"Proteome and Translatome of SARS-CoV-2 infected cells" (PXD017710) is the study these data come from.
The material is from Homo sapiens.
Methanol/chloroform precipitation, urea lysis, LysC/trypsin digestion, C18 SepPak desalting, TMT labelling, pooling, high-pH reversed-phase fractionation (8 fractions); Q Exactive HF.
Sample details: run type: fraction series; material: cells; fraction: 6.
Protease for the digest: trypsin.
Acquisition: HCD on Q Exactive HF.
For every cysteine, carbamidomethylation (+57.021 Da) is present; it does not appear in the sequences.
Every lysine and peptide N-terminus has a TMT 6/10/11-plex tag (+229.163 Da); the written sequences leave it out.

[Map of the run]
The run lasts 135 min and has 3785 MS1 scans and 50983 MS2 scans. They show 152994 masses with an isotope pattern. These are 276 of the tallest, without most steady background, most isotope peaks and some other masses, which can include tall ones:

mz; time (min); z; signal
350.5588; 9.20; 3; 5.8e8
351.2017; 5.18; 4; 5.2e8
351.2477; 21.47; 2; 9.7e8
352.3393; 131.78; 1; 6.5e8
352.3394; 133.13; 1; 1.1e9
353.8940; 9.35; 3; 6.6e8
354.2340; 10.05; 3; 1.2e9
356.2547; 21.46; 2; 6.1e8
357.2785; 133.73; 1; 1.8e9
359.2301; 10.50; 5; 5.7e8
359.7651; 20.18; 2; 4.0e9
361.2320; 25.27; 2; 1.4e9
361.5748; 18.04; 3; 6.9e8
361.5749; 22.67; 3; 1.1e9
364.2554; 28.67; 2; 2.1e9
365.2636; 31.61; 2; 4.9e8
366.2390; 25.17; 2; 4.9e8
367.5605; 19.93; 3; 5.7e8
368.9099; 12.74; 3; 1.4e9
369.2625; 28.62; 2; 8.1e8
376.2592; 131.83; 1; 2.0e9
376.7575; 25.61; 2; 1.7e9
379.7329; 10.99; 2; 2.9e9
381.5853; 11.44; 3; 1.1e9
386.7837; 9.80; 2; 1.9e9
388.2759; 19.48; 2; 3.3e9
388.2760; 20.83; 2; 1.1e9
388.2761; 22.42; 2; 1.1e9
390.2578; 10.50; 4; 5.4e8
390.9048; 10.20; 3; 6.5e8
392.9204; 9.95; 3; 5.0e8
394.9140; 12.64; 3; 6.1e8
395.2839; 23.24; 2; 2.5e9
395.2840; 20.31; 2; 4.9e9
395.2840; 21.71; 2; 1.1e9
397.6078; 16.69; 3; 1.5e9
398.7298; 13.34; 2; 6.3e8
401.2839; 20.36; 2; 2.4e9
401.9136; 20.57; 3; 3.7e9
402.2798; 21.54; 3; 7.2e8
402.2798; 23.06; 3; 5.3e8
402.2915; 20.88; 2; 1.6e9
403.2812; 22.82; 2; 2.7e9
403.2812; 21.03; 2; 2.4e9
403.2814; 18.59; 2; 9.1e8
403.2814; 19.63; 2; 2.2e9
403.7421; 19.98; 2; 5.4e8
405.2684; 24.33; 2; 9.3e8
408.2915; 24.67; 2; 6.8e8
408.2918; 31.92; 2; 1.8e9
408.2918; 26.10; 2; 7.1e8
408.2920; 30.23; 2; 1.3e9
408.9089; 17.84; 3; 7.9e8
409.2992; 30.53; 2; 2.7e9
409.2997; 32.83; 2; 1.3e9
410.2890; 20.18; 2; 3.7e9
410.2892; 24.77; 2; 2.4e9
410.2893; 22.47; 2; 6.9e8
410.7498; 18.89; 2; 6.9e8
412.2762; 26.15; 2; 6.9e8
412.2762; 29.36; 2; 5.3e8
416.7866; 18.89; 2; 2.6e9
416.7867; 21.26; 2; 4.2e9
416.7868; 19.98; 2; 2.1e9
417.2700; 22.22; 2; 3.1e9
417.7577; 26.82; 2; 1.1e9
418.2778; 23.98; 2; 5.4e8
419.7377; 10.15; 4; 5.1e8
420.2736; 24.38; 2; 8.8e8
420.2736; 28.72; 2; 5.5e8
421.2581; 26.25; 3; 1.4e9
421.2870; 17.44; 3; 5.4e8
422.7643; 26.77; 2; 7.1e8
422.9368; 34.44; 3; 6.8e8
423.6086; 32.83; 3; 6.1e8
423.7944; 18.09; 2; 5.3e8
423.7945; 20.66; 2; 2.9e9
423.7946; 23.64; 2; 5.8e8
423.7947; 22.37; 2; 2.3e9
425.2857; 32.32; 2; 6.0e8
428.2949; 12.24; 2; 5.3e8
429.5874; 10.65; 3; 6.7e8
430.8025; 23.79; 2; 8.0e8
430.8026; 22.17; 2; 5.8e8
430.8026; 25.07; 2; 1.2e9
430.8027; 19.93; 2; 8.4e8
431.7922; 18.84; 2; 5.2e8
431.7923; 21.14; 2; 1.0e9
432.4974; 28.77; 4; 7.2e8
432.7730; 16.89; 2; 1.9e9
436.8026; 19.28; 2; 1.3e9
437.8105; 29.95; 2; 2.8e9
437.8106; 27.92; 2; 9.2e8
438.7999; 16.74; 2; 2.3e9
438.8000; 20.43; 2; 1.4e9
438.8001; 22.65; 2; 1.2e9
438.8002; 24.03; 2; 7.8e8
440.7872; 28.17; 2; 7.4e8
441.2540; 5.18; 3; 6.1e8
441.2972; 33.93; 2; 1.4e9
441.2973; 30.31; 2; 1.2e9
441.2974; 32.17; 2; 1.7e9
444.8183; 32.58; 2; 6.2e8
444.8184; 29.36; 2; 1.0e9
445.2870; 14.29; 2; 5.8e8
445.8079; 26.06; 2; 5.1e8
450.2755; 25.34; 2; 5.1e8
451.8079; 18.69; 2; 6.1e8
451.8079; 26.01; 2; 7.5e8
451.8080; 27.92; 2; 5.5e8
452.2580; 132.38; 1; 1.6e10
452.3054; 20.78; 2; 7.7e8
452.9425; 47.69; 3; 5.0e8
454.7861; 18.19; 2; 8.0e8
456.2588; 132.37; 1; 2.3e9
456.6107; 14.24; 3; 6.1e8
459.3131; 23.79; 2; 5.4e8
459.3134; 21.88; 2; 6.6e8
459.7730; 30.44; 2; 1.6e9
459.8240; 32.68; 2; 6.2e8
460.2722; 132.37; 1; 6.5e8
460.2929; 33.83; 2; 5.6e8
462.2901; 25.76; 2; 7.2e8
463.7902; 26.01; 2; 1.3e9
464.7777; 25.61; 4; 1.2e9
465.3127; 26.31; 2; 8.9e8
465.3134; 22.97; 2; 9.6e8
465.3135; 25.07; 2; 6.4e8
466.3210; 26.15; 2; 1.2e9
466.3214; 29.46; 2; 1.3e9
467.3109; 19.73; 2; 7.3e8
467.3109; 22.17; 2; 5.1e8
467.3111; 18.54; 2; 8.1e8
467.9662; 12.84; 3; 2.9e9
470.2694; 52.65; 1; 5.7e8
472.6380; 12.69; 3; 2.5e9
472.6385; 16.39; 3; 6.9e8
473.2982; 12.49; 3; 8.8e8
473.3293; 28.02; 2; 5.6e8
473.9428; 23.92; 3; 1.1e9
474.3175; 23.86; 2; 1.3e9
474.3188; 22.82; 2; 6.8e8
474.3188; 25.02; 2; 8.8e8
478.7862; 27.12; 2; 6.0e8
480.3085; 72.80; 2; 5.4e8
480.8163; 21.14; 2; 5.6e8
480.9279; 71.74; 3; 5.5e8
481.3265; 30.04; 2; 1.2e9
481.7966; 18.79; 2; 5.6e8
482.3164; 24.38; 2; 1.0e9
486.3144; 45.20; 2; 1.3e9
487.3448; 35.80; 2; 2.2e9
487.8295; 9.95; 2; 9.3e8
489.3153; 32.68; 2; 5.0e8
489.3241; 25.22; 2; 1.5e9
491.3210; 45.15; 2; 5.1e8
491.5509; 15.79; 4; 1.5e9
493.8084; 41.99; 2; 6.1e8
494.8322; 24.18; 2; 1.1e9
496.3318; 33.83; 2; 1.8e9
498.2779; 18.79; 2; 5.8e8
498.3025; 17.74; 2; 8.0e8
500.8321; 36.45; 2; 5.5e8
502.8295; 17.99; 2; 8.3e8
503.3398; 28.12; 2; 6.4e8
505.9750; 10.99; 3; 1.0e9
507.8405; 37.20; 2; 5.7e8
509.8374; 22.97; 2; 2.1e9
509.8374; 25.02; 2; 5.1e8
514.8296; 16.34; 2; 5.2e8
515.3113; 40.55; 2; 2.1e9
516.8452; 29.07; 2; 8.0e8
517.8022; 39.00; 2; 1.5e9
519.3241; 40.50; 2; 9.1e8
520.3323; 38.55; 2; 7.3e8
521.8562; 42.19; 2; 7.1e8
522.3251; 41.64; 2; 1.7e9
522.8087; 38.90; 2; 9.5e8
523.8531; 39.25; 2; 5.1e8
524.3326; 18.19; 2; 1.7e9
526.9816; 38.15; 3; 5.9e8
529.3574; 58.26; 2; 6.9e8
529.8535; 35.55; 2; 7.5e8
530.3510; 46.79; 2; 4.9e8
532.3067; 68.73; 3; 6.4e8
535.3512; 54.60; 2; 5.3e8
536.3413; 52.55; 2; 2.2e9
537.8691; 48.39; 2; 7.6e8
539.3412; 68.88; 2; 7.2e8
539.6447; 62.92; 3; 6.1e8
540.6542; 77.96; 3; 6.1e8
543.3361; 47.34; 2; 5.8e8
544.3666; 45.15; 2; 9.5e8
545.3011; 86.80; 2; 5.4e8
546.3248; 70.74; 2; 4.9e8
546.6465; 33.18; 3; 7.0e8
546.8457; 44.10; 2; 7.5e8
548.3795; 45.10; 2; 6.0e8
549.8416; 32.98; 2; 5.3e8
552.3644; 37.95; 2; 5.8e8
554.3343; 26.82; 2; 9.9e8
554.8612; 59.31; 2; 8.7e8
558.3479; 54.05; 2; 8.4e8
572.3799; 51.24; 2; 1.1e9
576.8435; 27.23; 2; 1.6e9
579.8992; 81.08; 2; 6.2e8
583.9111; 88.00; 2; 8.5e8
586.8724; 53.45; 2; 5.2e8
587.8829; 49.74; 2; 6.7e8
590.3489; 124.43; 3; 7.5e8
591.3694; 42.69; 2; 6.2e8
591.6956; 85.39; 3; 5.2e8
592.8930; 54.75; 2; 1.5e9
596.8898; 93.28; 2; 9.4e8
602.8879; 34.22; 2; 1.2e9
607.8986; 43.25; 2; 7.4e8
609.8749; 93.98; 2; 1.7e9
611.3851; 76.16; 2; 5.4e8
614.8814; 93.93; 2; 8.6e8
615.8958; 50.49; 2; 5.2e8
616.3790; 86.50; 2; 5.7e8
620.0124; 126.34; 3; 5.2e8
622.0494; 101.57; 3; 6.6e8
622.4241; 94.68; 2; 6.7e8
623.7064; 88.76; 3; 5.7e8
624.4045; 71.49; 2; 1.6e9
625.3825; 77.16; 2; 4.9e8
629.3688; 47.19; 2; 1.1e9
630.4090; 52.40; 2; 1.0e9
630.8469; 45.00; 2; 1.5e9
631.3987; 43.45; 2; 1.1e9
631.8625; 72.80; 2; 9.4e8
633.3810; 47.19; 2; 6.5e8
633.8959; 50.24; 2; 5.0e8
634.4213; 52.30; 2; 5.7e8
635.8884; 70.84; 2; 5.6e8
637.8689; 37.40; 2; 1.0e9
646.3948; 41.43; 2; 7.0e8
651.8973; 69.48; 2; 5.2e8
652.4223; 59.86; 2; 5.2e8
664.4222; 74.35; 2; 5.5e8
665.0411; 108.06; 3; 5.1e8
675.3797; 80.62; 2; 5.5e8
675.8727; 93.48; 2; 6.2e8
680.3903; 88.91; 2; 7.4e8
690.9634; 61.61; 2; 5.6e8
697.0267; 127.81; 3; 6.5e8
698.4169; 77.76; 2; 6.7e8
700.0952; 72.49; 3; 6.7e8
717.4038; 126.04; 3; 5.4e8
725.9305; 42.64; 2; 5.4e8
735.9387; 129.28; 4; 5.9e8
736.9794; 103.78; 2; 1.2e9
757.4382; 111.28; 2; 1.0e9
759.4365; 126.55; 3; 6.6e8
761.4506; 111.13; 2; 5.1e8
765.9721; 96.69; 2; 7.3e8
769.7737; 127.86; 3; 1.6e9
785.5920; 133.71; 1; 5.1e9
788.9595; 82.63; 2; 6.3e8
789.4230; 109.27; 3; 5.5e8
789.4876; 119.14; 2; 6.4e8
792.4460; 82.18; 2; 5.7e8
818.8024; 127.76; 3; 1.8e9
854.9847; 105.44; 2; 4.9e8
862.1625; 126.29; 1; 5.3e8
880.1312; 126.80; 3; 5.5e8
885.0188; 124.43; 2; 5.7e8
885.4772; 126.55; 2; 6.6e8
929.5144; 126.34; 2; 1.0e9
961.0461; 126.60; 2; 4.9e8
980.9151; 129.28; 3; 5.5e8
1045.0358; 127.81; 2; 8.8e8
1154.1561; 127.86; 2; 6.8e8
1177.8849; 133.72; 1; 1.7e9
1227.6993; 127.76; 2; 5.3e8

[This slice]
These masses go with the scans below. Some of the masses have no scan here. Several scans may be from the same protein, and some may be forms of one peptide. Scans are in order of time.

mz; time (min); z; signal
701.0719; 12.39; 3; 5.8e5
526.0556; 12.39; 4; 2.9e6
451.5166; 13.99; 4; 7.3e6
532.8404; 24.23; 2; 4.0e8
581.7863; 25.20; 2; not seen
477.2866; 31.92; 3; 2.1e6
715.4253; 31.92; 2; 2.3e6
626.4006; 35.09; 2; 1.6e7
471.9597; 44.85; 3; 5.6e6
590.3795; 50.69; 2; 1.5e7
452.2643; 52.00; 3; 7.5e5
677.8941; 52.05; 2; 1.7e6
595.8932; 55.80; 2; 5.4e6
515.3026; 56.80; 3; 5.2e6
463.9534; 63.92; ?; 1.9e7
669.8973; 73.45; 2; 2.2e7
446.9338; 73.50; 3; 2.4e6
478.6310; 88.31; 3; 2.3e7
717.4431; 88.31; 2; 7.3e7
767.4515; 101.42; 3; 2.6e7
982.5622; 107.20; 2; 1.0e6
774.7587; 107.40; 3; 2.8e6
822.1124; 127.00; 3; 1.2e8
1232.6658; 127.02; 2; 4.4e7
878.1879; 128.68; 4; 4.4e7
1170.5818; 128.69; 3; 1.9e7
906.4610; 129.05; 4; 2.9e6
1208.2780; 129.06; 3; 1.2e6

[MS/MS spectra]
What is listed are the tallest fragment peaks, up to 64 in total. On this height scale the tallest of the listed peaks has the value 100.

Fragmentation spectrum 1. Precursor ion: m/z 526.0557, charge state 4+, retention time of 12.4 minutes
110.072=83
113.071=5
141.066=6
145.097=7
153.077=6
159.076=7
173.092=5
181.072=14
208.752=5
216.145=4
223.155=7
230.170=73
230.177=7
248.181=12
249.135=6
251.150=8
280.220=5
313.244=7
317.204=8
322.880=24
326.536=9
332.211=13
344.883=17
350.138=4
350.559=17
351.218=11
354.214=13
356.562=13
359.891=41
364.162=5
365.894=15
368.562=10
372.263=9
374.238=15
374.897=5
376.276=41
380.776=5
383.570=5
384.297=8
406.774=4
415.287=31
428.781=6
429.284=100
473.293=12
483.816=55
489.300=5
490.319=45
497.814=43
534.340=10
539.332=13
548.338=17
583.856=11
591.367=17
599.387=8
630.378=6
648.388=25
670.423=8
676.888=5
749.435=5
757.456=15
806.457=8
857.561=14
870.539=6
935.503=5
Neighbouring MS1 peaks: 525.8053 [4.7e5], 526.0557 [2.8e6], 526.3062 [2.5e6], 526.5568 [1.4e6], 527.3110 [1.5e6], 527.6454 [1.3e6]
Candidate sequences:
#1 KVGNHTAEGTGTNK: high
From: Double-stranded RNA-binding protein Staufen homolog 1 (STAU1, O95793)
Ions assigned: {"imm(H)": 110.07, "internal-GT-H2O": 141.07, "internal-TA-CO": 145.10, "internal-GT": 159.08, "internal-TA": 173.09, "intact tag": 230.17, "b5³⁺": 332.21, "b6³⁺": 365.89, "b3²⁺": 372.26, "y1": 376.28, "b4²⁺": 429.28, "y2-NH3": 473.29, "b5-NH3²⁺": 489.30, "y2": 490.32, "b5²⁺": 497.81, "b6-H2O²⁺": 539.33, "b6²⁺": 548.34, "b7²⁺": 583.86, "y3": 591.37, "y4-H2O": 630.38, "y4": 648.39, "b9²⁺": 676.89, "y5": 749.44, "y6": 806.46, "b4": 857.56, "y7": 935.50}

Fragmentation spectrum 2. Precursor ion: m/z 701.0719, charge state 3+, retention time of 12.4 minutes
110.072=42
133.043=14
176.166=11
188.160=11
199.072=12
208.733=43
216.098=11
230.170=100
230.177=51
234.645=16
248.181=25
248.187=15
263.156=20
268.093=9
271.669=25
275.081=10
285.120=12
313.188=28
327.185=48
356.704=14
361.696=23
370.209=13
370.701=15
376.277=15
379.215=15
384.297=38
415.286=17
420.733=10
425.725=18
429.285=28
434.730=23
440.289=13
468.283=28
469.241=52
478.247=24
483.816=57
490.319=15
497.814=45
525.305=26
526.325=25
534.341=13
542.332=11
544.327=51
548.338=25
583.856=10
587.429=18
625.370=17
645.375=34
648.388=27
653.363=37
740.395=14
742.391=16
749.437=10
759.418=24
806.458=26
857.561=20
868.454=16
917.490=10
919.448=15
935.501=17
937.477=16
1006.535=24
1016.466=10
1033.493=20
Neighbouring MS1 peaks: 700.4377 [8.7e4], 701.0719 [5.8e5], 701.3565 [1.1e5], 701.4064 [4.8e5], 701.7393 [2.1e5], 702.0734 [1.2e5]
Same neutral mass as scan 1, at another charge and at about the same time. Shared peaks include that scan's b6²⁺, b7²⁺, y1, y2, y4, y5, y6 and y7.
Candidate sequences:
#1 KVGNHTAEGTGTNK: high
From: Double-stranded RNA-binding protein Staufen homolog 1 (STAU1, O95793)
Ions assigned: {"imm(H)": 110.07, "internal-GTG": 216.10, "intact tag": 230.17, "y1": 376.28, "b4²⁺": 429.29, "y2": 490.32, "b5²⁺": 497.81, "b6²⁺": 548.34, "b7²⁺": 583.86, "b1": 587.43, "y4": 648.39, "y5": 749.44, "y6": 806.46, "b4": 857.56, "y7-H2O": 917.49, "y7": 935.50, "y8": 1006.54}

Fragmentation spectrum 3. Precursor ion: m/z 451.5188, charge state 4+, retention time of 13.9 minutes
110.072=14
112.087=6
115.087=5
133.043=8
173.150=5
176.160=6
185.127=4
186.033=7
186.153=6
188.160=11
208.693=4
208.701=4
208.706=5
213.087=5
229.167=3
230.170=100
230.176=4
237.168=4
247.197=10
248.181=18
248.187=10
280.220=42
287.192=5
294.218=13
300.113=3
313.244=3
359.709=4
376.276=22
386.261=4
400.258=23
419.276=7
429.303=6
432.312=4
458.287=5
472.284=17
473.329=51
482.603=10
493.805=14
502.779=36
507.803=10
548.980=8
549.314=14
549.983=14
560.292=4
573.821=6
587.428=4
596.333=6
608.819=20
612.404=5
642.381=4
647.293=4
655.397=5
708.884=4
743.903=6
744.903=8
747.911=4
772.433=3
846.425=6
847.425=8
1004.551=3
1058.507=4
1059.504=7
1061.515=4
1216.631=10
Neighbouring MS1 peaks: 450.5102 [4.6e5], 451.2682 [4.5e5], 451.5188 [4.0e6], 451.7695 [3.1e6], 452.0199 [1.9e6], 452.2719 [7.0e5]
Candidate sequences:
#1 KPDSGACRPK: high
From: Membrane-associated guanylate kinase, WW and PDZ domain-containing protein 1 (MAGI1, Q96QZ7)
Ions assigned: {"imm(R-NH3)": 112.09, "imm(C(cam))": 133.04, "intact tag": 230.17, "y2²⁺": 237.17, "b1²⁺": 294.22, "y1": 376.28, "b3²⁺": 400.26, "b5²⁺": 472.28, "y2": 473.33, "y7²⁺": 502.78, "b6²⁺": 507.80, "y8²⁺": 560.29, "b1": 587.43, "y9²⁺": 608.82, "y3-NH3": 612.40, "y4-NH3": 772.43, "y7": 1004.55, "y9": 1216.63}

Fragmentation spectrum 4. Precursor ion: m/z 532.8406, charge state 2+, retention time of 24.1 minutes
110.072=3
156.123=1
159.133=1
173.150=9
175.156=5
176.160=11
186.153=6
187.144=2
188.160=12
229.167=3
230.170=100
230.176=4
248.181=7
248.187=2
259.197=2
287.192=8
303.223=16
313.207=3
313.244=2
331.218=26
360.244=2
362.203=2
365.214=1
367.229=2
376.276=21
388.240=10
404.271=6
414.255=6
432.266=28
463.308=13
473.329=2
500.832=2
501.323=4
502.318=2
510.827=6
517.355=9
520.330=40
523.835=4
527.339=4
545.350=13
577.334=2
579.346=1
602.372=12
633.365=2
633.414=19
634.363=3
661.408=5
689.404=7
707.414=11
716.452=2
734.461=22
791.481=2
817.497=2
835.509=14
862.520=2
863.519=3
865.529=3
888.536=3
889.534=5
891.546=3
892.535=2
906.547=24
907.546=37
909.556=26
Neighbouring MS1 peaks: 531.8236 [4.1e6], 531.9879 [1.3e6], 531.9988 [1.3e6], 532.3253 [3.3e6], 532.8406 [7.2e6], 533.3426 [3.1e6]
Candidate sequences: not identified

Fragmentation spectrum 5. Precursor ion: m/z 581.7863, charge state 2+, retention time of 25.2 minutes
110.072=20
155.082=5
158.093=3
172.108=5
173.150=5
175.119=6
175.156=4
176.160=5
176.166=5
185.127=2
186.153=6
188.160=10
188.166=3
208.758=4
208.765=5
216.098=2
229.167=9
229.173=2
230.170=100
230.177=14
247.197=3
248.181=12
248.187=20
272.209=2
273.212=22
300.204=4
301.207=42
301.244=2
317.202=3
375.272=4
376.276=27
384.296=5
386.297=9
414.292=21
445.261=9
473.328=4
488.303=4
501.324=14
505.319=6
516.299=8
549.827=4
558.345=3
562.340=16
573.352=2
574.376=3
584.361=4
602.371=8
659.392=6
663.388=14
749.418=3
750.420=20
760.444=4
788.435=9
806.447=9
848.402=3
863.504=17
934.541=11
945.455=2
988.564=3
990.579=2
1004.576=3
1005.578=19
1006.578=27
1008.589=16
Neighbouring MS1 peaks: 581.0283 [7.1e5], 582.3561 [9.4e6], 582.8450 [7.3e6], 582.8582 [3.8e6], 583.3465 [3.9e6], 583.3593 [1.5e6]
Candidate sequences: unidentified
Seems to contain ions of: ALSTGEK, 2+, precursor 582.36. Ions: y1 376.28, b2 414.29, b3 501.32, y2 505.32, y3 562.34, b4 602.37, b5 659.39, y4 663.39, y5 750.42, b6 788.44, y6 863.50

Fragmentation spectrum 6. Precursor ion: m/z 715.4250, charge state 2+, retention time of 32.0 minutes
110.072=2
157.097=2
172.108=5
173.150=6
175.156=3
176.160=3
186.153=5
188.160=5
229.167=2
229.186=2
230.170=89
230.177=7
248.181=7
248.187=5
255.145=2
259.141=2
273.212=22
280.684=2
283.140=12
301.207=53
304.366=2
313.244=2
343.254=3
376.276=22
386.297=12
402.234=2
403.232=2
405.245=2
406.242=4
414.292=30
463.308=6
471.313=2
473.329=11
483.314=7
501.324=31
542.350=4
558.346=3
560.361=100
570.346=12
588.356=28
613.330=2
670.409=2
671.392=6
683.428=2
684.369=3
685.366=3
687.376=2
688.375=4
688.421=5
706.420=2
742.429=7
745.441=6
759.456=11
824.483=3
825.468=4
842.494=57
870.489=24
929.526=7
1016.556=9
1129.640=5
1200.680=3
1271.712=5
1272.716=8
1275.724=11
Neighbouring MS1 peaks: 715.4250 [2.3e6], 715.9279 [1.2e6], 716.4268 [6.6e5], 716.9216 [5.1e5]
Candidate sequences:
#1 ALSSPGQPSK: high
From: Mothers against decapentaplegic homolog 5 (SMAD5, Q99717)
Ions assigned: {"intact tag": 230.17, "a1": 273.21, "internal-PGQ": 283.14, "b1": 301.21, "y1": 376.28, "a2": 386.30, "b2": 414.29, "y2": 463.31, "a3": 473.33, "b3-H2O": 483.31, "b3": 501.32, "y3-H2O": 542.35, "y3": 560.36, "b4-H2O": 570.35, "b4": 588.36, "y4-H2O": 670.41, "y4-NH3": 671.39, "y4": 688.42, "parent-H2O²⁺": 706.42, "b6": 742.43, "y5": 745.44, "y6-H2O": 824.48, "y6-NH3": 825.47, "y6": 842.49, "b7": 870.49, "y7": 929.53, "y8": 1016.56, "y9": 1129.64}

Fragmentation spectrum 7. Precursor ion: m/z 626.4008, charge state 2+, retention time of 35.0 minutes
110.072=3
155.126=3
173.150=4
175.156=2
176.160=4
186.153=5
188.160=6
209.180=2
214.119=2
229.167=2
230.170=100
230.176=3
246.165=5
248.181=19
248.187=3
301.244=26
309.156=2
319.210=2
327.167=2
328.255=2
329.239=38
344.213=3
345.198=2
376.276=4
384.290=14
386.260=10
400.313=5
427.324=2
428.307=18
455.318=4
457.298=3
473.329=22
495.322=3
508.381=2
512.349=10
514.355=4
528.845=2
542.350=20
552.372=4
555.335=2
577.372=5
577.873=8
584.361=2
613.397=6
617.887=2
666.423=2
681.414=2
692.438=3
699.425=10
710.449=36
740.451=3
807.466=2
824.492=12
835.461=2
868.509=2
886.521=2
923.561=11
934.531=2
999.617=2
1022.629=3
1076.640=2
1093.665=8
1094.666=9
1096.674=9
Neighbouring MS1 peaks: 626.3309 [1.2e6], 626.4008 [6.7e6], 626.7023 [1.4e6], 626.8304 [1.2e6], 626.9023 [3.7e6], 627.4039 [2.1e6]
Candidate sequences: unidentified

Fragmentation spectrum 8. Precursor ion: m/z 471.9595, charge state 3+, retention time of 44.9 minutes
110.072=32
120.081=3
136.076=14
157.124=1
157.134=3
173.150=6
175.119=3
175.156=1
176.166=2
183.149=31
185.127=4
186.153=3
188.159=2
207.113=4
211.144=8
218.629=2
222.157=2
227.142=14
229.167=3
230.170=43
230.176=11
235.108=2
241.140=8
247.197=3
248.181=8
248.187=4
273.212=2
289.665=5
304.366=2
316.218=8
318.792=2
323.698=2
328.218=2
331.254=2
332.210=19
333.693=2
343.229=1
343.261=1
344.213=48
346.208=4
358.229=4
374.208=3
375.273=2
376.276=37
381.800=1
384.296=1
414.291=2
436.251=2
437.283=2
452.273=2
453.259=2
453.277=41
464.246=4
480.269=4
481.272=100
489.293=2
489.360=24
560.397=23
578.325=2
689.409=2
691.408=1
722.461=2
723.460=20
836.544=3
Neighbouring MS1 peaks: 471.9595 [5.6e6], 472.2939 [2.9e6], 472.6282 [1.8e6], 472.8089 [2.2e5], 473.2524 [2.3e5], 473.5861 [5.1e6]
Candidate sequences:
#1 NHPLYALK: high
From: DNA repair protein complementing XP-C cells (XPC, Q01831)
Ions assigned: {"imm(H)": 110.07, "imm(Y)": 136.08, "internal-AL-CO": 157.13, "internal-PL-CO": 183.15, "internal-AL": 185.13, "internal-YA-CO": 207.11, "internal-PL": 211.14, "intact tag": 230.17, "internal-YA": 235.11, "b2²⁺": 241.14, "b3²⁺": 289.67, "a1": 316.22, "b1": 344.21, "b4²⁺": 346.21, "internal-PLY": 374.21, "y1": 376.28, "a2": 453.28, "b2-NH3": 464.25, "b2": 481.27, "y2": 489.36, "y3": 560.40, "b3": 578.33, "b4": 691.41, "y4": 723.46, "y5": 836.54}

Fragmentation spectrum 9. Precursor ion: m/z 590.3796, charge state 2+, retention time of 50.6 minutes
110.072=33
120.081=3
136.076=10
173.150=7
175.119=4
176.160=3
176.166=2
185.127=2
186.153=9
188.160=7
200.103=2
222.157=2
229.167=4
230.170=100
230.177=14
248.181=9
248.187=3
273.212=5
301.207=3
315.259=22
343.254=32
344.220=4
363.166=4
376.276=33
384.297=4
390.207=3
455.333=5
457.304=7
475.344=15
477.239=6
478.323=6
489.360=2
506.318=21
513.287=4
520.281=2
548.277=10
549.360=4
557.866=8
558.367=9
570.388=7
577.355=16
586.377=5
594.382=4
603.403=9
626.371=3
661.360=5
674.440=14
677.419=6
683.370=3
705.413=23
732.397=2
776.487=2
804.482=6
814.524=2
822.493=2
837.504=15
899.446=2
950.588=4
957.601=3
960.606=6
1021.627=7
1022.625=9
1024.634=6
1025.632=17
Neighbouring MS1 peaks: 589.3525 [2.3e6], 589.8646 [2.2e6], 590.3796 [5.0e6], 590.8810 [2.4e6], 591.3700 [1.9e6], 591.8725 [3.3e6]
Candidate sequences: none found

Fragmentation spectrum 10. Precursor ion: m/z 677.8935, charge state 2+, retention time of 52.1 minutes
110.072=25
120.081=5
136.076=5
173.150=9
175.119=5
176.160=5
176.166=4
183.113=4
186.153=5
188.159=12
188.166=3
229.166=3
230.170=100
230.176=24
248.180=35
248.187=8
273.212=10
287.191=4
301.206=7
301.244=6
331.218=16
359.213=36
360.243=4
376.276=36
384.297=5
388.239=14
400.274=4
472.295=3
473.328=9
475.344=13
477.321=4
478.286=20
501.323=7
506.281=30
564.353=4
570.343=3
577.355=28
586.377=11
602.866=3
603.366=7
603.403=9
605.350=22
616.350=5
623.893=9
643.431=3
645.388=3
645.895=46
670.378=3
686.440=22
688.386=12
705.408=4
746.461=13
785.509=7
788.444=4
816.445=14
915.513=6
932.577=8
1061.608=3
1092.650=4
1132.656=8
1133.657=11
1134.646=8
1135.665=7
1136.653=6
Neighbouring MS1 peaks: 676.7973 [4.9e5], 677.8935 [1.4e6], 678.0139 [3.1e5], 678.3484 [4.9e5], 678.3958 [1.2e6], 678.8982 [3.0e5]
Candidate sequences:
#1 EFVM(+15.99)QVK: high
From: Double-stranded RNA-binding protein Staufen homolog 1 (STAU1, O95793) (or a close relative)
Ions assigned: {"imm(F)": 120.08, "intact tag": 230.17, "a1": 331.22, "b1": 359.21, "y1": 376.28, "y2": 475.34, "a2": 478.29, "b2": 506.28, "a3": 577.36, "y3-NH3": 586.38, "y3": 603.40, "b3": 605.35, "parent-CH4SO²⁺": 645.90, "y4-CH4SO": 686.44, "b4-CH4SO": 688.39, "y5-CH4SO": 785.51, "b5-CH4SO": 816.45, "b6-CH4SO": 915.51, "y6-CH4SO": 932.58}

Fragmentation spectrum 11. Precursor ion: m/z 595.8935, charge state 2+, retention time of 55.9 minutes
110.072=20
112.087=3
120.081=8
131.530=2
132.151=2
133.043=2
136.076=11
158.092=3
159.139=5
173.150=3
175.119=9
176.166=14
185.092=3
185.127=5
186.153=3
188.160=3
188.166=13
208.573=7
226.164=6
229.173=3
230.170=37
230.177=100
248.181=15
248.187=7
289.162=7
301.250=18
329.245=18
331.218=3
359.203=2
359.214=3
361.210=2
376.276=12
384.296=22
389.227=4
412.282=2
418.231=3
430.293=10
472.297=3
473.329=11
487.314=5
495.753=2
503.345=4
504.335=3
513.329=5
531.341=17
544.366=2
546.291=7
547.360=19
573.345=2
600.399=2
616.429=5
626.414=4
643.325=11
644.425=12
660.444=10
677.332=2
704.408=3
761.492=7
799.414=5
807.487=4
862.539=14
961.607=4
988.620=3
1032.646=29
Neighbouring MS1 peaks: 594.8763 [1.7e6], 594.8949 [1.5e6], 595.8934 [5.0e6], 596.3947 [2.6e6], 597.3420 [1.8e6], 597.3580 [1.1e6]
Candidate sequences: not identified

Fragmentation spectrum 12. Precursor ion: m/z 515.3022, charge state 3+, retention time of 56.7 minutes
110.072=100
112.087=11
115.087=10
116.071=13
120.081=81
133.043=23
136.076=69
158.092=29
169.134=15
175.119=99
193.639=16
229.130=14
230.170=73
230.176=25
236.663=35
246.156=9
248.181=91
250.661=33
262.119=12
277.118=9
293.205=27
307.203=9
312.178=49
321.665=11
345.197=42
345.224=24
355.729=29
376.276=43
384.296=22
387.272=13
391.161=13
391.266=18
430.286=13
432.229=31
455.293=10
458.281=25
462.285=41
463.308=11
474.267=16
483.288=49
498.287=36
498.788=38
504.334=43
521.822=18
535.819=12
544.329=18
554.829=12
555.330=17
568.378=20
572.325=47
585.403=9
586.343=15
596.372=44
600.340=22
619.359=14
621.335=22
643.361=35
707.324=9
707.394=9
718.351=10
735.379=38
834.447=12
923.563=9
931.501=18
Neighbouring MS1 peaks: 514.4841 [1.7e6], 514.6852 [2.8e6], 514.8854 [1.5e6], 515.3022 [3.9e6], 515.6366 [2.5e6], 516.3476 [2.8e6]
Candidate sequences:
#1 RNLPVNFEVAR: high
From: Double-stranded RNA-binding protein Staufen homolog 1 (STAU1, O95793)
Ions assigned: {"imm(R-NH3)": 112.09, "imm(F)": 120.08, "y1-NH3": 158.09, "y1": 175.12, "b1²⁺": 193.64, "y2-NH3": 229.13, "intact tag": 230.17, "y2": 246.16, "b2²⁺": 250.66, "b3²⁺": 307.20, "y3": 345.22, "b4²⁺": 355.73, "internal-NFE": 391.16, "b6²⁺": 462.29, "y4": 474.27, "b2-NH3": 483.29, "b7²⁺": 535.82, "a3": 585.40, "b3-NH3": 596.37, "b8²⁺": 600.34, "y5": 621.34, "y6-NH3": 718.35, "y6": 735.38, "y7": 834.45, "b6": 923.56, "y8": 931.50}

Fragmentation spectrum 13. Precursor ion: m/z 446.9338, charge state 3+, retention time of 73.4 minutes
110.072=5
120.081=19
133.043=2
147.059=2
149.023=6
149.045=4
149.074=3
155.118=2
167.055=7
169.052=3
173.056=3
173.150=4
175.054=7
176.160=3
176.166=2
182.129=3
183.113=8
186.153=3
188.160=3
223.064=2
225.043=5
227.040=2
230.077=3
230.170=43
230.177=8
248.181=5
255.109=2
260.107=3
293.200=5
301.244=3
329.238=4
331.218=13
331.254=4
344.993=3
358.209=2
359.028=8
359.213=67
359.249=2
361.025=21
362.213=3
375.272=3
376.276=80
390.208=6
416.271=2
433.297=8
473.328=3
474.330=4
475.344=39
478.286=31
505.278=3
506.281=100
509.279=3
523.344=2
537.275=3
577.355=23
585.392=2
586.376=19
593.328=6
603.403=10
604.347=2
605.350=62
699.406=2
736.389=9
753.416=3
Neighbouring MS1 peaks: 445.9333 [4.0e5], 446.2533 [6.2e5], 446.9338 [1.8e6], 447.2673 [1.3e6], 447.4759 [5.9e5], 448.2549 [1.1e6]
Compared with scan 10, this peptide measures about 15.99 Da lighter. Recurring here: that scan's b1, b2, b3, y1, y2 and y3.
Candidate sequences:
#1 EFVMQVK: high
From: Double-stranded RNA-binding protein Staufen homolog 1 (STAU1, O95793) (or a close relative)
Ions assigned: {"imm(F)": 120.08, "intact tag": 230.17, "internal-MQ": 260.11, "a1": 331.22, "b1": 359.21, "y1-NH3": 359.25, "y1": 376.28, "y2": 475.34, "a2": 478.29, "b2": 506.28, "a3": 577.36, "y3-H2O": 585.39, "y3-NH3": 586.38, "y3": 603.40, "b3": 605.35, "b4": 736.39}

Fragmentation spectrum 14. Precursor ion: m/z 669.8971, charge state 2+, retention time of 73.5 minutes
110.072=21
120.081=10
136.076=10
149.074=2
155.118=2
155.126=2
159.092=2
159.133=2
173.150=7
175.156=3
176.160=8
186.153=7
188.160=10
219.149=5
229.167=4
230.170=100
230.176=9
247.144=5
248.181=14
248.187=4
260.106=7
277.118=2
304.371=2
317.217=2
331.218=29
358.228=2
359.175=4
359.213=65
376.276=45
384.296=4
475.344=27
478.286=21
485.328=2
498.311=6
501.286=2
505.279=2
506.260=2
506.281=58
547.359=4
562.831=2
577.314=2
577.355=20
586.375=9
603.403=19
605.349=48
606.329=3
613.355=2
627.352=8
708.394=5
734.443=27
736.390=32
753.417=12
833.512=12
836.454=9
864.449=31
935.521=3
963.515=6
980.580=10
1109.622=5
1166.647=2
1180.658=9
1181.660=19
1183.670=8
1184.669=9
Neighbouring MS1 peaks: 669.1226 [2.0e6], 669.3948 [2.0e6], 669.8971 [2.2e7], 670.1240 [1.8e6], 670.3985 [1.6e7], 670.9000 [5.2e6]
The same neutral mass as scan 13, in a different charge state and at about the same time. Recurring here: that scan's b1, b2, b3, b4, y1, y2 and y3.
Candidate sequences:
#1 EFVMQVK: high
From: Double-stranded RNA-binding protein Staufen homolog 1 (STAU1, O95793) (or a close relative)
Ions assigned: {"imm(F)": 120.08, "internal-FV-CO": 219.15, "intact tag": 230.17, "internal-FV": 247.14, "internal-MQ": 260.11, "a1": 331.22, "internal-VMQ": 359.18, "b1": 359.21, "y1": 376.28, "y2": 475.34, "a2": 478.29, "b2": 506.28, "a3": 577.36, "y3-NH3": 586.38, "y3": 603.40, "b3": 605.35, "a4": 708.39, "y4": 734.44, "b4": 736.39, "y5": 833.51, "a5": 836.45, "b5": 864.45, "a6": 935.52, "b6": 963.52, "y6": 980.58}

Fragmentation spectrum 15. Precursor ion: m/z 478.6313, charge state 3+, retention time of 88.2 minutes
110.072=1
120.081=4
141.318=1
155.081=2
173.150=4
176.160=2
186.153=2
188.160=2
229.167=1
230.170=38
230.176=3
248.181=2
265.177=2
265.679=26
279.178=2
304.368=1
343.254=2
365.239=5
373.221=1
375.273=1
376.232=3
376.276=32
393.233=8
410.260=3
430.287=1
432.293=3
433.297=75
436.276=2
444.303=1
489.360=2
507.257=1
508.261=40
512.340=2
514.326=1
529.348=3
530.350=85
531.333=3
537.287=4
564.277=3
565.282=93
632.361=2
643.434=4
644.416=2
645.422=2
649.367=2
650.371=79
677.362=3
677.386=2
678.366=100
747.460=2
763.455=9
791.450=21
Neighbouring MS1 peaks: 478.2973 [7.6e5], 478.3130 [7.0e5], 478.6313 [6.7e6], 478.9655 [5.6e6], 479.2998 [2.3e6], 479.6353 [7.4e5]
Candidate sequences:
#1 YDGIILPGK: high
From: Large ribosomal subunit protein uL5 (RPL11, P62913)
Ions assigned: {"internal-PG": 155.08, "intact tag": 230.17, "y3²⁺": 265.68, "a1": 365.24, "y1": 376.28, "b1": 393.23, "y2": 433.30, "b2": 508.26, "y3-H2O": 512.34, "y3": 530.35, "a3": 537.29, "b3": 565.28, "y4": 643.43, "a4": 650.37, "b4": 678.37, "a5": 763.46, "b5": 791.45}

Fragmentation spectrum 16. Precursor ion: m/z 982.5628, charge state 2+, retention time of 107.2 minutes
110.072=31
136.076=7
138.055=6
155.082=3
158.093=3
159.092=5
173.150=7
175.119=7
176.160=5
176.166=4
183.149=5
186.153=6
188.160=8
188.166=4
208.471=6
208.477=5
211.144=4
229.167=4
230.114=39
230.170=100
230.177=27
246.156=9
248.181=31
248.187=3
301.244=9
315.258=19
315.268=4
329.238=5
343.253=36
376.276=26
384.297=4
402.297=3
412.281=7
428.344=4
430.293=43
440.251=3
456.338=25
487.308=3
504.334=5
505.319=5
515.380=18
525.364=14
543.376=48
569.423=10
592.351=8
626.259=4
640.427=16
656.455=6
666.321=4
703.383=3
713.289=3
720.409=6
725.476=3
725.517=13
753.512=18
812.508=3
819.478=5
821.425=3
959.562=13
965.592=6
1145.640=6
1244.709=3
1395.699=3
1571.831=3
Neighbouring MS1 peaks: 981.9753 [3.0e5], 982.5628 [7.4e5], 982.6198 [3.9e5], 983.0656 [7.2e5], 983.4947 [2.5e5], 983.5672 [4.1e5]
Candidate sequences:
#1 LLLSSSEWVQSEK: high
From: Malonyl-CoA decarboxylase, mitochondrial (MLYCD, O95822)
Ions assigned: {"imm(W)": 159.09, "intact tag": 230.17, "a1": 315.26, "b1": 343.25, "y1": 376.28, "a2": 428.34, "b2": 456.34, "y2-H2O": 487.31, "y2": 505.32, "b3": 569.42, "y3": 592.35, "b4": 656.46, "y4-NH3": 703.38, "y4": 720.41, "b5-H2O": 725.48, "b6-H2O": 812.51, "y5": 819.48, "b7": 959.56, "b8": 1145.64, "b9": 1244.71, "y10": 1395.70}

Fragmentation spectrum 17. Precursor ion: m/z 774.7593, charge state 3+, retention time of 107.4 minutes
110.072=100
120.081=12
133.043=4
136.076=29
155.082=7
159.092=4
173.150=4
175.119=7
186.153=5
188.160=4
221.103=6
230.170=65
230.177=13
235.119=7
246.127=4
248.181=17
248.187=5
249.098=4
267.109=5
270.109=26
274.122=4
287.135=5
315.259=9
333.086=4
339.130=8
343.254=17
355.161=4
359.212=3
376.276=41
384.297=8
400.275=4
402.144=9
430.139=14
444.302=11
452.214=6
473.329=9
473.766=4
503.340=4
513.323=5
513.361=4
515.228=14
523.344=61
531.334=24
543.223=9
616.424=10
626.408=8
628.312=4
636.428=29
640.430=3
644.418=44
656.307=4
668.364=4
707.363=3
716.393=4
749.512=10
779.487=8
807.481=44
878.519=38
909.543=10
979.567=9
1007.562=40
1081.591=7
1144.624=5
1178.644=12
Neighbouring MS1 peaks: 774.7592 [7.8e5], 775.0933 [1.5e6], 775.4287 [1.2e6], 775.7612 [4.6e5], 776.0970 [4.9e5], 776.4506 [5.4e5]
Candidate sequences:
#1 LTSLYAEHPGDCLIFK: high
From: Mitotic spindle assembly checkpoint protein MAD1 (MAD1L1, Q9Y6D9)
Ions assigned: {"imm(H)": 110.07, "imm(F)": 120.08, "imm(C(cam))": 133.04, "imm(Y)": 136.08, "internal-PG": 155.08, "intact tag": 230.17, "internal-HP": 235.12, "internal-CL-CO": 246.13, "internal-EH-H2O": 249.10, "internal-EH": 267.11, "internal-PGD": 270.11, "internal-CL": 274.12, "a1": 315.26, "internal-GDC": 333.09, "b1": 343.25, "y1": 376.28, "internal-PGDC": 430.14, "b2": 444.30, "a3": 503.34, "b3-H2O": 513.32, "y2": 523.34, "b3": 531.33, "internal-PGDCL": 543.22, "a4": 616.42, "b4-H2O": 626.41, "y3": 636.43, "b4": 644.42, "internal-PGDCLI": 656.31, "b11²⁺": 707.36, "y4": 749.51, "a5": 779.49, "b5": 807.48, "b6": 878.52, "y5": 909.54, "a7": 979.57, "b7": 1007.56, "y7": 1081.59, "b8": 1144.62, "y8": 1178.64}

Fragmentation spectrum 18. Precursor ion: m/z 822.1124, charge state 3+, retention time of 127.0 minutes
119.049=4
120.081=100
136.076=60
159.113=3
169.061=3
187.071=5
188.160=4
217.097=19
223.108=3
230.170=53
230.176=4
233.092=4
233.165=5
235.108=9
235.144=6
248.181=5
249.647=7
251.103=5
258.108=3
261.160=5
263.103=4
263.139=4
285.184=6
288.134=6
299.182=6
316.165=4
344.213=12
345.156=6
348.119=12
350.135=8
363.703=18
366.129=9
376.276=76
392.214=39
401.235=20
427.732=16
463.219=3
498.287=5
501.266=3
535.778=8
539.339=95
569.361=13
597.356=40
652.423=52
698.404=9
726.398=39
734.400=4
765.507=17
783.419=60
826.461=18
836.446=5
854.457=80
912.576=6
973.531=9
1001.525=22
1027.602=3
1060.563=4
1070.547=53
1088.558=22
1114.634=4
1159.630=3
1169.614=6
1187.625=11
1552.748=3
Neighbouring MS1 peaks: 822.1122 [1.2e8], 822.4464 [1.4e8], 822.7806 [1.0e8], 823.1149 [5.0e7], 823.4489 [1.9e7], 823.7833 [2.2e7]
Candidate sequences:
#1 NGPVEGAFSVYSDFLLYK: high
From: Cathepsin B (CTSB, P07858)
Ions assigned: {"imm(F)": 120.08, "imm(Y)": 136.08, "internal-EG-H2O": 169.06, "internal-EG": 187.07, "internal-FS-H2O": 217.10, "internal-YS-CO": 223.11, "intact tag": 230.17, "internal-YS-H2O": 233.09, "internal-FL-CO": 233.17, "internal-FS": 235.11, "internal-VY-CO": 235.14, "internal-YS": 251.10, "internal-EGA": 258.11, "internal-FL": 261.16, "internal-DF": 263.10, "internal-VY": 263.14, "b1": 344.21, "internal-YSD-H2O": 348.12, "internal-SDF": 350.14, "internal-YSD": 366.13, "y1": 376.28, "b2": 401.24, "internal-SDFL": 463.22, "b3": 498.29, "y2": 539.34, "a4": 569.36, "b4": 597.36, "y3": 652.42, "a5": 698.40, "b5": 726.40, "y4": 765.51, "b6": 783.42, "a7": 826.46, "b7-H2O": 836.45, "b7": 854.46, "y5": 912.58, "a8": 973.53, "b8": 1001.53, "y6": 1027.60, "a9": 1060.56, "b9-H2O": 1070.55, "b9": 1088.56, "y7": 1114.63, "a10": 1159.63, "b10-H2O": 1169.61, "b10": 1187.63, "b13": 1552.75}

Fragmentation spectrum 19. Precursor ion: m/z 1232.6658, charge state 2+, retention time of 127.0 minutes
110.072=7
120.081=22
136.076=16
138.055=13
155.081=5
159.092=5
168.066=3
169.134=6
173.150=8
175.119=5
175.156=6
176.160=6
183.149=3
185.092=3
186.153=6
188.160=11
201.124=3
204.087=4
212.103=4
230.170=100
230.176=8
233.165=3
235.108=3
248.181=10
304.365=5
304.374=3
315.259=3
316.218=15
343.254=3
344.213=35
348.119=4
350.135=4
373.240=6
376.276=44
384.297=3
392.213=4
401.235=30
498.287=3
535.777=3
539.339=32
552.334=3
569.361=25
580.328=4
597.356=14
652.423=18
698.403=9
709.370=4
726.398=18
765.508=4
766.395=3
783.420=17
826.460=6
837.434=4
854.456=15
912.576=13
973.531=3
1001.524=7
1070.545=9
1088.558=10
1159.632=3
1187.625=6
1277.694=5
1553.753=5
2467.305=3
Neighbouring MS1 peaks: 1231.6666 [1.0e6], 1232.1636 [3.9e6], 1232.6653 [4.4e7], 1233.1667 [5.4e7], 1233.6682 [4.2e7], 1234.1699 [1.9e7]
Same neutral mass as scan 18, in a different charge state and at about the same time. The peaks in common include scan 18's b8, b9, b10, y1, y2, y3, y4 and y5.
Candidate sequences:
#1 NGPVEGAFSVYSDFLLYK: high
From: Cathepsin B (CTSB, P07858)
Ions assigned: {"imm(F)": 120.08, "imm(Y)": 136.08, "internal-GP": 155.08, "intact tag": 230.17, "internal-FS": 235.11, "a1": 316.22, "b1": 344.21, "internal-SDF": 350.14, "a2": 373.24, "y1": 376.28, "b2": 401.24, "b3": 498.29, "y2": 539.34, "a4": 569.36, "b4-NH3": 580.33, "b4": 597.36, "y3": 652.42, "a5": 698.40, "b5-NH3": 709.37, "b5": 726.40, "y4": 765.51, "b6-NH3": 766.40, "b6": 783.42, "a7": 826.46, "b7-NH3": 837.43, "b7": 854.46, "y5": 912.58, "a8": 973.53, "b8": 1001.52, "b9-H2O": 1070.55, "b9": 1088.56, "a10": 1159.63, "b10": 1187.63, "y8": 1277.69}

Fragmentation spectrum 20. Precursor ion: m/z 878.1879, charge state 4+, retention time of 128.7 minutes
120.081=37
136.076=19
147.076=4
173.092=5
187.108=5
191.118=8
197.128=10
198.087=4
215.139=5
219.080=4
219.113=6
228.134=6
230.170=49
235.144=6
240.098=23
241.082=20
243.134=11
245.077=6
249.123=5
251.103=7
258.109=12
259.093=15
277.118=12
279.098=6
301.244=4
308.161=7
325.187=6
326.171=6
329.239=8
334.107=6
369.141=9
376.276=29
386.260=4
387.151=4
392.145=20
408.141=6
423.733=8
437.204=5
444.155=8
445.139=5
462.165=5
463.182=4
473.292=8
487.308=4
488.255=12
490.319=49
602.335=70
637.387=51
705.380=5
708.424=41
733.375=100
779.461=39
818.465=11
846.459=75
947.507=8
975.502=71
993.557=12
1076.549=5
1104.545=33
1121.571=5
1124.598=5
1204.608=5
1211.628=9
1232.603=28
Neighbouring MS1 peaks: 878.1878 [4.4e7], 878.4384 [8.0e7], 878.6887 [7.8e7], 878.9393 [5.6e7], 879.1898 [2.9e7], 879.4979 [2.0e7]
Candidate sequences:
#1 VGTDMLEEQITAFEDYVQSMDVAAFNK: high
From: Elongation factor 1-beta (EEF1B2, P24534)
Ions assigned: {"imm(F)": 120.08, "imm(Y)": 136.08, "internal-TA": 173.09, "internal-AF-CO": 191.12, "internal-IT-H2O": 197.13, "internal-IT": 215.14, "internal-SM": 219.08, "internal-AF": 219.11, "internal-VQ": 228.13, "intact tag": 230.17, "internal-EQ-H2O": 240.10, "internal-EE-H2O": 241.08, "internal-LE": 243.13, "internal-ED": 245.08, "internal-FE-CO": 249.12, "internal-DY-CO": 251.10, "internal-EQ": 258.11, "internal-EE": 259.09, "internal-FE": 277.12, "internal-DY": 279.10, "a1": 301.24, "b1": 329.24, "internal-SMD": 334.11, "internal-EEQ-H2O": 369.14, "y1": 376.28, "b2": 386.26, "internal-EEQ": 387.15, "internal-FED": 392.15, "internal-EDY": 408.14, "internal-QSMD": 462.17, "internal-AFED": 463.18, "y2-NH3": 473.29, "b3": 487.31, "y2": 490.32, "b4": 602.34, "y3": 637.39, "a5": 705.38, "y4": 708.42, "b5": 733.38, "y5": 779.46, "a6": 818.47, "b6": 846.46, "a7": 947.51, "b7": 975.50, "y7": 993.56, "a8": 1076.55, "b8": 1104.55, "y8": 1124.60, "a9": 1204.61, "y9": 1211.63, "b9": 1232.60}

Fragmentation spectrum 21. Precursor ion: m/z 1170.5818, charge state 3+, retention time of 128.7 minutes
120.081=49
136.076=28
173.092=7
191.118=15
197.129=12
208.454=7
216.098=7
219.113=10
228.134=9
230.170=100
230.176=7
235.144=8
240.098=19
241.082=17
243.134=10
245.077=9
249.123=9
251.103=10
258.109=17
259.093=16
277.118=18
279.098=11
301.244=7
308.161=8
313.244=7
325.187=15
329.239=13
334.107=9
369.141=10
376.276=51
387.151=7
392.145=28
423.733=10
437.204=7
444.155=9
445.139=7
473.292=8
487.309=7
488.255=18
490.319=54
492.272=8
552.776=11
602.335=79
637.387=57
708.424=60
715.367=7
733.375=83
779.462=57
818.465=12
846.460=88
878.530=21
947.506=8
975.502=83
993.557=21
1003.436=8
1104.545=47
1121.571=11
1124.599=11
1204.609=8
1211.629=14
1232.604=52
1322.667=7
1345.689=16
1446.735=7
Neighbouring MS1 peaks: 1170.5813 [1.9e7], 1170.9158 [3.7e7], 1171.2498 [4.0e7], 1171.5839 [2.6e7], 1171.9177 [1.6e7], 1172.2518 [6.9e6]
Same neutral mass as scan 20, in a different charge state and at about the same time. Shared peaks include scan 20's y1, y2, y3, y4, y5, y7, y8 and y9.
Candidate sequences:
#1 VGTDMLEEQITAFEDYVQSMDVAAFNK: high
From: Elongation factor 1-beta (EEF1B2, P24534)
Ions assigned: {"imm(F)": 120.08, "imm(Y)": 136.08, "internal-TA": 173.09, "internal-AF-CO": 191.12, "internal-QS": 216.10, "internal-AF": 219.11, "internal-VQ": 228.13, "intact tag": 230.17, "internal-EQ-H2O": 240.10, "internal-EE-H2O": 241.08, "internal-LE": 243.13, "internal-ED": 245.08, "internal-FE-CO": 249.12, "internal-DY-CO": 251.10, "internal-EQ": 258.11, "internal-EE": 259.09, "internal-FE": 277.12, "internal-DY": 279.10, "a1": 301.24, "b1": 329.24, "internal-SMD": 334.11, "internal-EEQ-H2O": 369.14, "y1": 376.28, "internal-EEQ": 387.15, "internal-FED": 392.15, "y2-NH3": 473.29, "b3": 487.31, "y2": 490.32, "b4": 602.34, "y3": 637.39, "y4": 708.42, "b5-H2O": 715.37, "b5": 733.38, "y5": 779.46, "a6": 818.47, "b6": 846.46, "y6": 878.53, "a7": 947.51, "b7": 975.50, "y7": 993.56, "b8": 1104.55, "y8": 1124.60, "a9": 1204.61, "y9": 1211.63, "b9": 1232.60, "y10-NH3": 1322.67, "b10": 1345.69, "b11": 1446.74}

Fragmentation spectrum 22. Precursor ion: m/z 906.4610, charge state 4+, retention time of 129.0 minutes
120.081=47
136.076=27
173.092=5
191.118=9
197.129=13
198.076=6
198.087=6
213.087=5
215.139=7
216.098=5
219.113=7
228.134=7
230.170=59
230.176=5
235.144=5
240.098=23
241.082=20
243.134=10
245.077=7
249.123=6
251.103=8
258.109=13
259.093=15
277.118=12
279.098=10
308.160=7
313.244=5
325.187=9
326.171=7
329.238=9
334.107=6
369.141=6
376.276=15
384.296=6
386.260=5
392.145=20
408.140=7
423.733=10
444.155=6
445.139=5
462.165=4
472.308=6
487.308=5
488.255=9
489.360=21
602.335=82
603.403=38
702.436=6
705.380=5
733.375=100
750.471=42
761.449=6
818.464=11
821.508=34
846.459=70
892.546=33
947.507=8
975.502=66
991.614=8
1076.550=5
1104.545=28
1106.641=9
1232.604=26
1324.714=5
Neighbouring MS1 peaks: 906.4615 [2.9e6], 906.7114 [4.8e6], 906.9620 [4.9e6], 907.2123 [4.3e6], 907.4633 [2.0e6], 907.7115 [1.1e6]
Compared with scan 21, this peptide measures about 113.09 Da heavier. Shared peaks include that scan's b1, b3, b4, b5, b6, b7, b8 and b9. Shifted by that mass: scan 21's y1 to 489.36 (y2 here), y2 to 603.40 (y3 here), y3 to 750.47 (y4 here), y4 to 821.51 (y5 here), y5 to 892.55 (y6 here).
Candidate sequences:
#1 VGTDMLEEQITAFEDYVQSMDVAAFNKI: high
From: Elongation factor 1-beta (EEF1B2, P24534)
Ions assigned: {"imm(F)": 120.08, "imm(Y)": 136.08, "internal-TA": 173.09, "internal-AF-CO": 191.12, "internal-IT-H2O": 197.13, "internal-QS-H2O": 198.09, "internal-IT": 215.14, "internal-QS": 216.10, "internal-AF": 219.11, "internal-VQ": 228.13, "intact tag": 230.17, "internal-EQ-H2O": 240.10, "internal-EE-H2O": 241.08, "internal-LE": 243.13, "internal-ED": 245.08, "internal-FE-CO": 249.12, "internal-DY-CO": 251.10, "internal-EQ": 258.11, "internal-EE": 259.09, "internal-FE": 277.12, "internal-DY": 279.10, "b1": 329.24, "internal-SMD": 334.11, "b2": 386.26, "internal-FED": 392.15, "internal-EDY": 408.14, "internal-QSMD": 462.17, "internal-NK": 472.31, "b3": 487.31, "y2": 489.36, "b4": 602.34, "y3": 603.40, "a5": 705.38, "b5": 733.38, "y4": 750.47, "a6": 818.46, "y5": 821.51, "b6": 846.46, "y6": 892.55, "a7": 947.51, "b7": 975.50, "y7": 991.61, "a8": 1076.55, "b8": 1104.55, "y8": 1106.64, "b9": 1232.60, "y10": 1324.71}

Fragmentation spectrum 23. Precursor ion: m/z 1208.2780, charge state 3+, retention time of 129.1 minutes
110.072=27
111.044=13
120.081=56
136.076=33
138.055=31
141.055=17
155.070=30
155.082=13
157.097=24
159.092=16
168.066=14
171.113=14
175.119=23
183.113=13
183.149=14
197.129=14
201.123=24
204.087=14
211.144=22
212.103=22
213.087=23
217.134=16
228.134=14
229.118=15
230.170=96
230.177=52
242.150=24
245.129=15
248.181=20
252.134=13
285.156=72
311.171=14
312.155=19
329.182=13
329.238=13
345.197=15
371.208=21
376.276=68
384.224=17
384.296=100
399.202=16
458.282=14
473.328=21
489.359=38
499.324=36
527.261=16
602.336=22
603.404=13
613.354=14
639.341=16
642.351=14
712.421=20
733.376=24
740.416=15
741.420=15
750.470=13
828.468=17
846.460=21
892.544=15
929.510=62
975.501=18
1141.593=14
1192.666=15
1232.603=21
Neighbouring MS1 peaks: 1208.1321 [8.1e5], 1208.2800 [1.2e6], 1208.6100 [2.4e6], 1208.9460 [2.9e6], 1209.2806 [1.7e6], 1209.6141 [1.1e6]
The same neutral mass as scan 22, in a different charge state and at about the same time. The peaks in common include that scan's b5, b6, b7, b9, y2, y3, y4 and y6.
Candidate sequences:
#1 VGTDMLEEQITAFEDYVQSMDVAAFNKI: fairly high
From: Elongation factor 1-beta (EEF1B2, P24534)
Ions assigned: {"imm(F)": 120.08, "imm(Y)": 136.08, "intact tag": 230.17, "b1": 329.24, "y2": 489.36, "b4": 602.34, "y3": 603.40, "b5": 733.38, "y4": 750.47, "b6": 846.46, "y6": 892.54, "b7": 975.50, "b9": 1232.60}

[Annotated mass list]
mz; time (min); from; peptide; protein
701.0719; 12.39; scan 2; KVGNHTAEGTGTNK; STAU1
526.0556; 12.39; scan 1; KVGNHTAEGTGTNK; STAU1
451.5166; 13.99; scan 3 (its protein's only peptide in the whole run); KPDSGACRPK; MAGI1 (rests on one peptide)
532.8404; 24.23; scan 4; unknown; -
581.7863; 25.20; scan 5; unknown; -
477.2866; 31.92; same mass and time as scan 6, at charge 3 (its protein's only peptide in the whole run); ALSSPGQPSK; SMAD5 (rests on one peptide)
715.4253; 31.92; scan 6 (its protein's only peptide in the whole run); ALSSPGQPSK; SMAD5 (rests on one peptide)
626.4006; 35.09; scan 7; unknown; -
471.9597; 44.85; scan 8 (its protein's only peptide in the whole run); NHPLYALK; XPC (rests on one peptide)
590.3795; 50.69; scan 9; unknown; -
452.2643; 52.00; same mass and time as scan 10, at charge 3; EFVM(+15.99)QVK; STAU1 (or a close relative)
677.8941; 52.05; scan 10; EFVM(+15.99)QVK; STAU1 (or a close relative)
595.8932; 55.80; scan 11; unknown; -
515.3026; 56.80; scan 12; RNLPVNFEVAR; STAU1
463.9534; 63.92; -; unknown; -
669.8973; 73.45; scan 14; EFVMQVK; STAU1 (or a close relative)
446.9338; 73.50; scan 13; EFVMQVK; STAU1 (or a close relative)
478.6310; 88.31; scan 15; YDGIILPGK; RPL11
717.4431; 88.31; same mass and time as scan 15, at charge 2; YDGIILPGK; RPL11
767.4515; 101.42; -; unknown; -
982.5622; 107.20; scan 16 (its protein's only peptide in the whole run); LLLSSSEWVQSEK; MLYCD (rests on one peptide)
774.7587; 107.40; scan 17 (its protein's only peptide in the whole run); LTSLYAEHPGDCLIFK; MAD1L1 (rests on one peptide)
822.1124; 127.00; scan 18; NGPVEGAFSVYSDFLLYK; CTSB
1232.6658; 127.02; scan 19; NGPVEGAFSVYSDFLLYK; CTSB
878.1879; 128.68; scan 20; VGTDMLEEQITAFEDYVQSMDVAAFNK; EEF1B2
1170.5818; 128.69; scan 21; VGTDMLEEQITAFEDYVQSMDVAAFNK; EEF1B2
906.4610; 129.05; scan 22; VGTDMLEEQITAFEDYVQSMDVAAFNKI; EEF1B2
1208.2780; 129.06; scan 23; VGTDMLEEQITAFEDYVQSMDVAAFNKI; EEF1B2

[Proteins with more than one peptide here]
- Scans 1, 2, 10, 12, 13 and 14: 3 peptides of Double-stranded RNA-binding protein Staufen homolog 1 (STAU1, O95793). These scans cover residues 196-206 and 318-337 of its 577 residues. 1 of the peptides could also come from a close relative.
- Scans 20, 21, 22 and 23: 2 peptides of Elongation factor 1-beta (EEF1B2, P24534). These scans cover residues 198-225 of its 225 residues.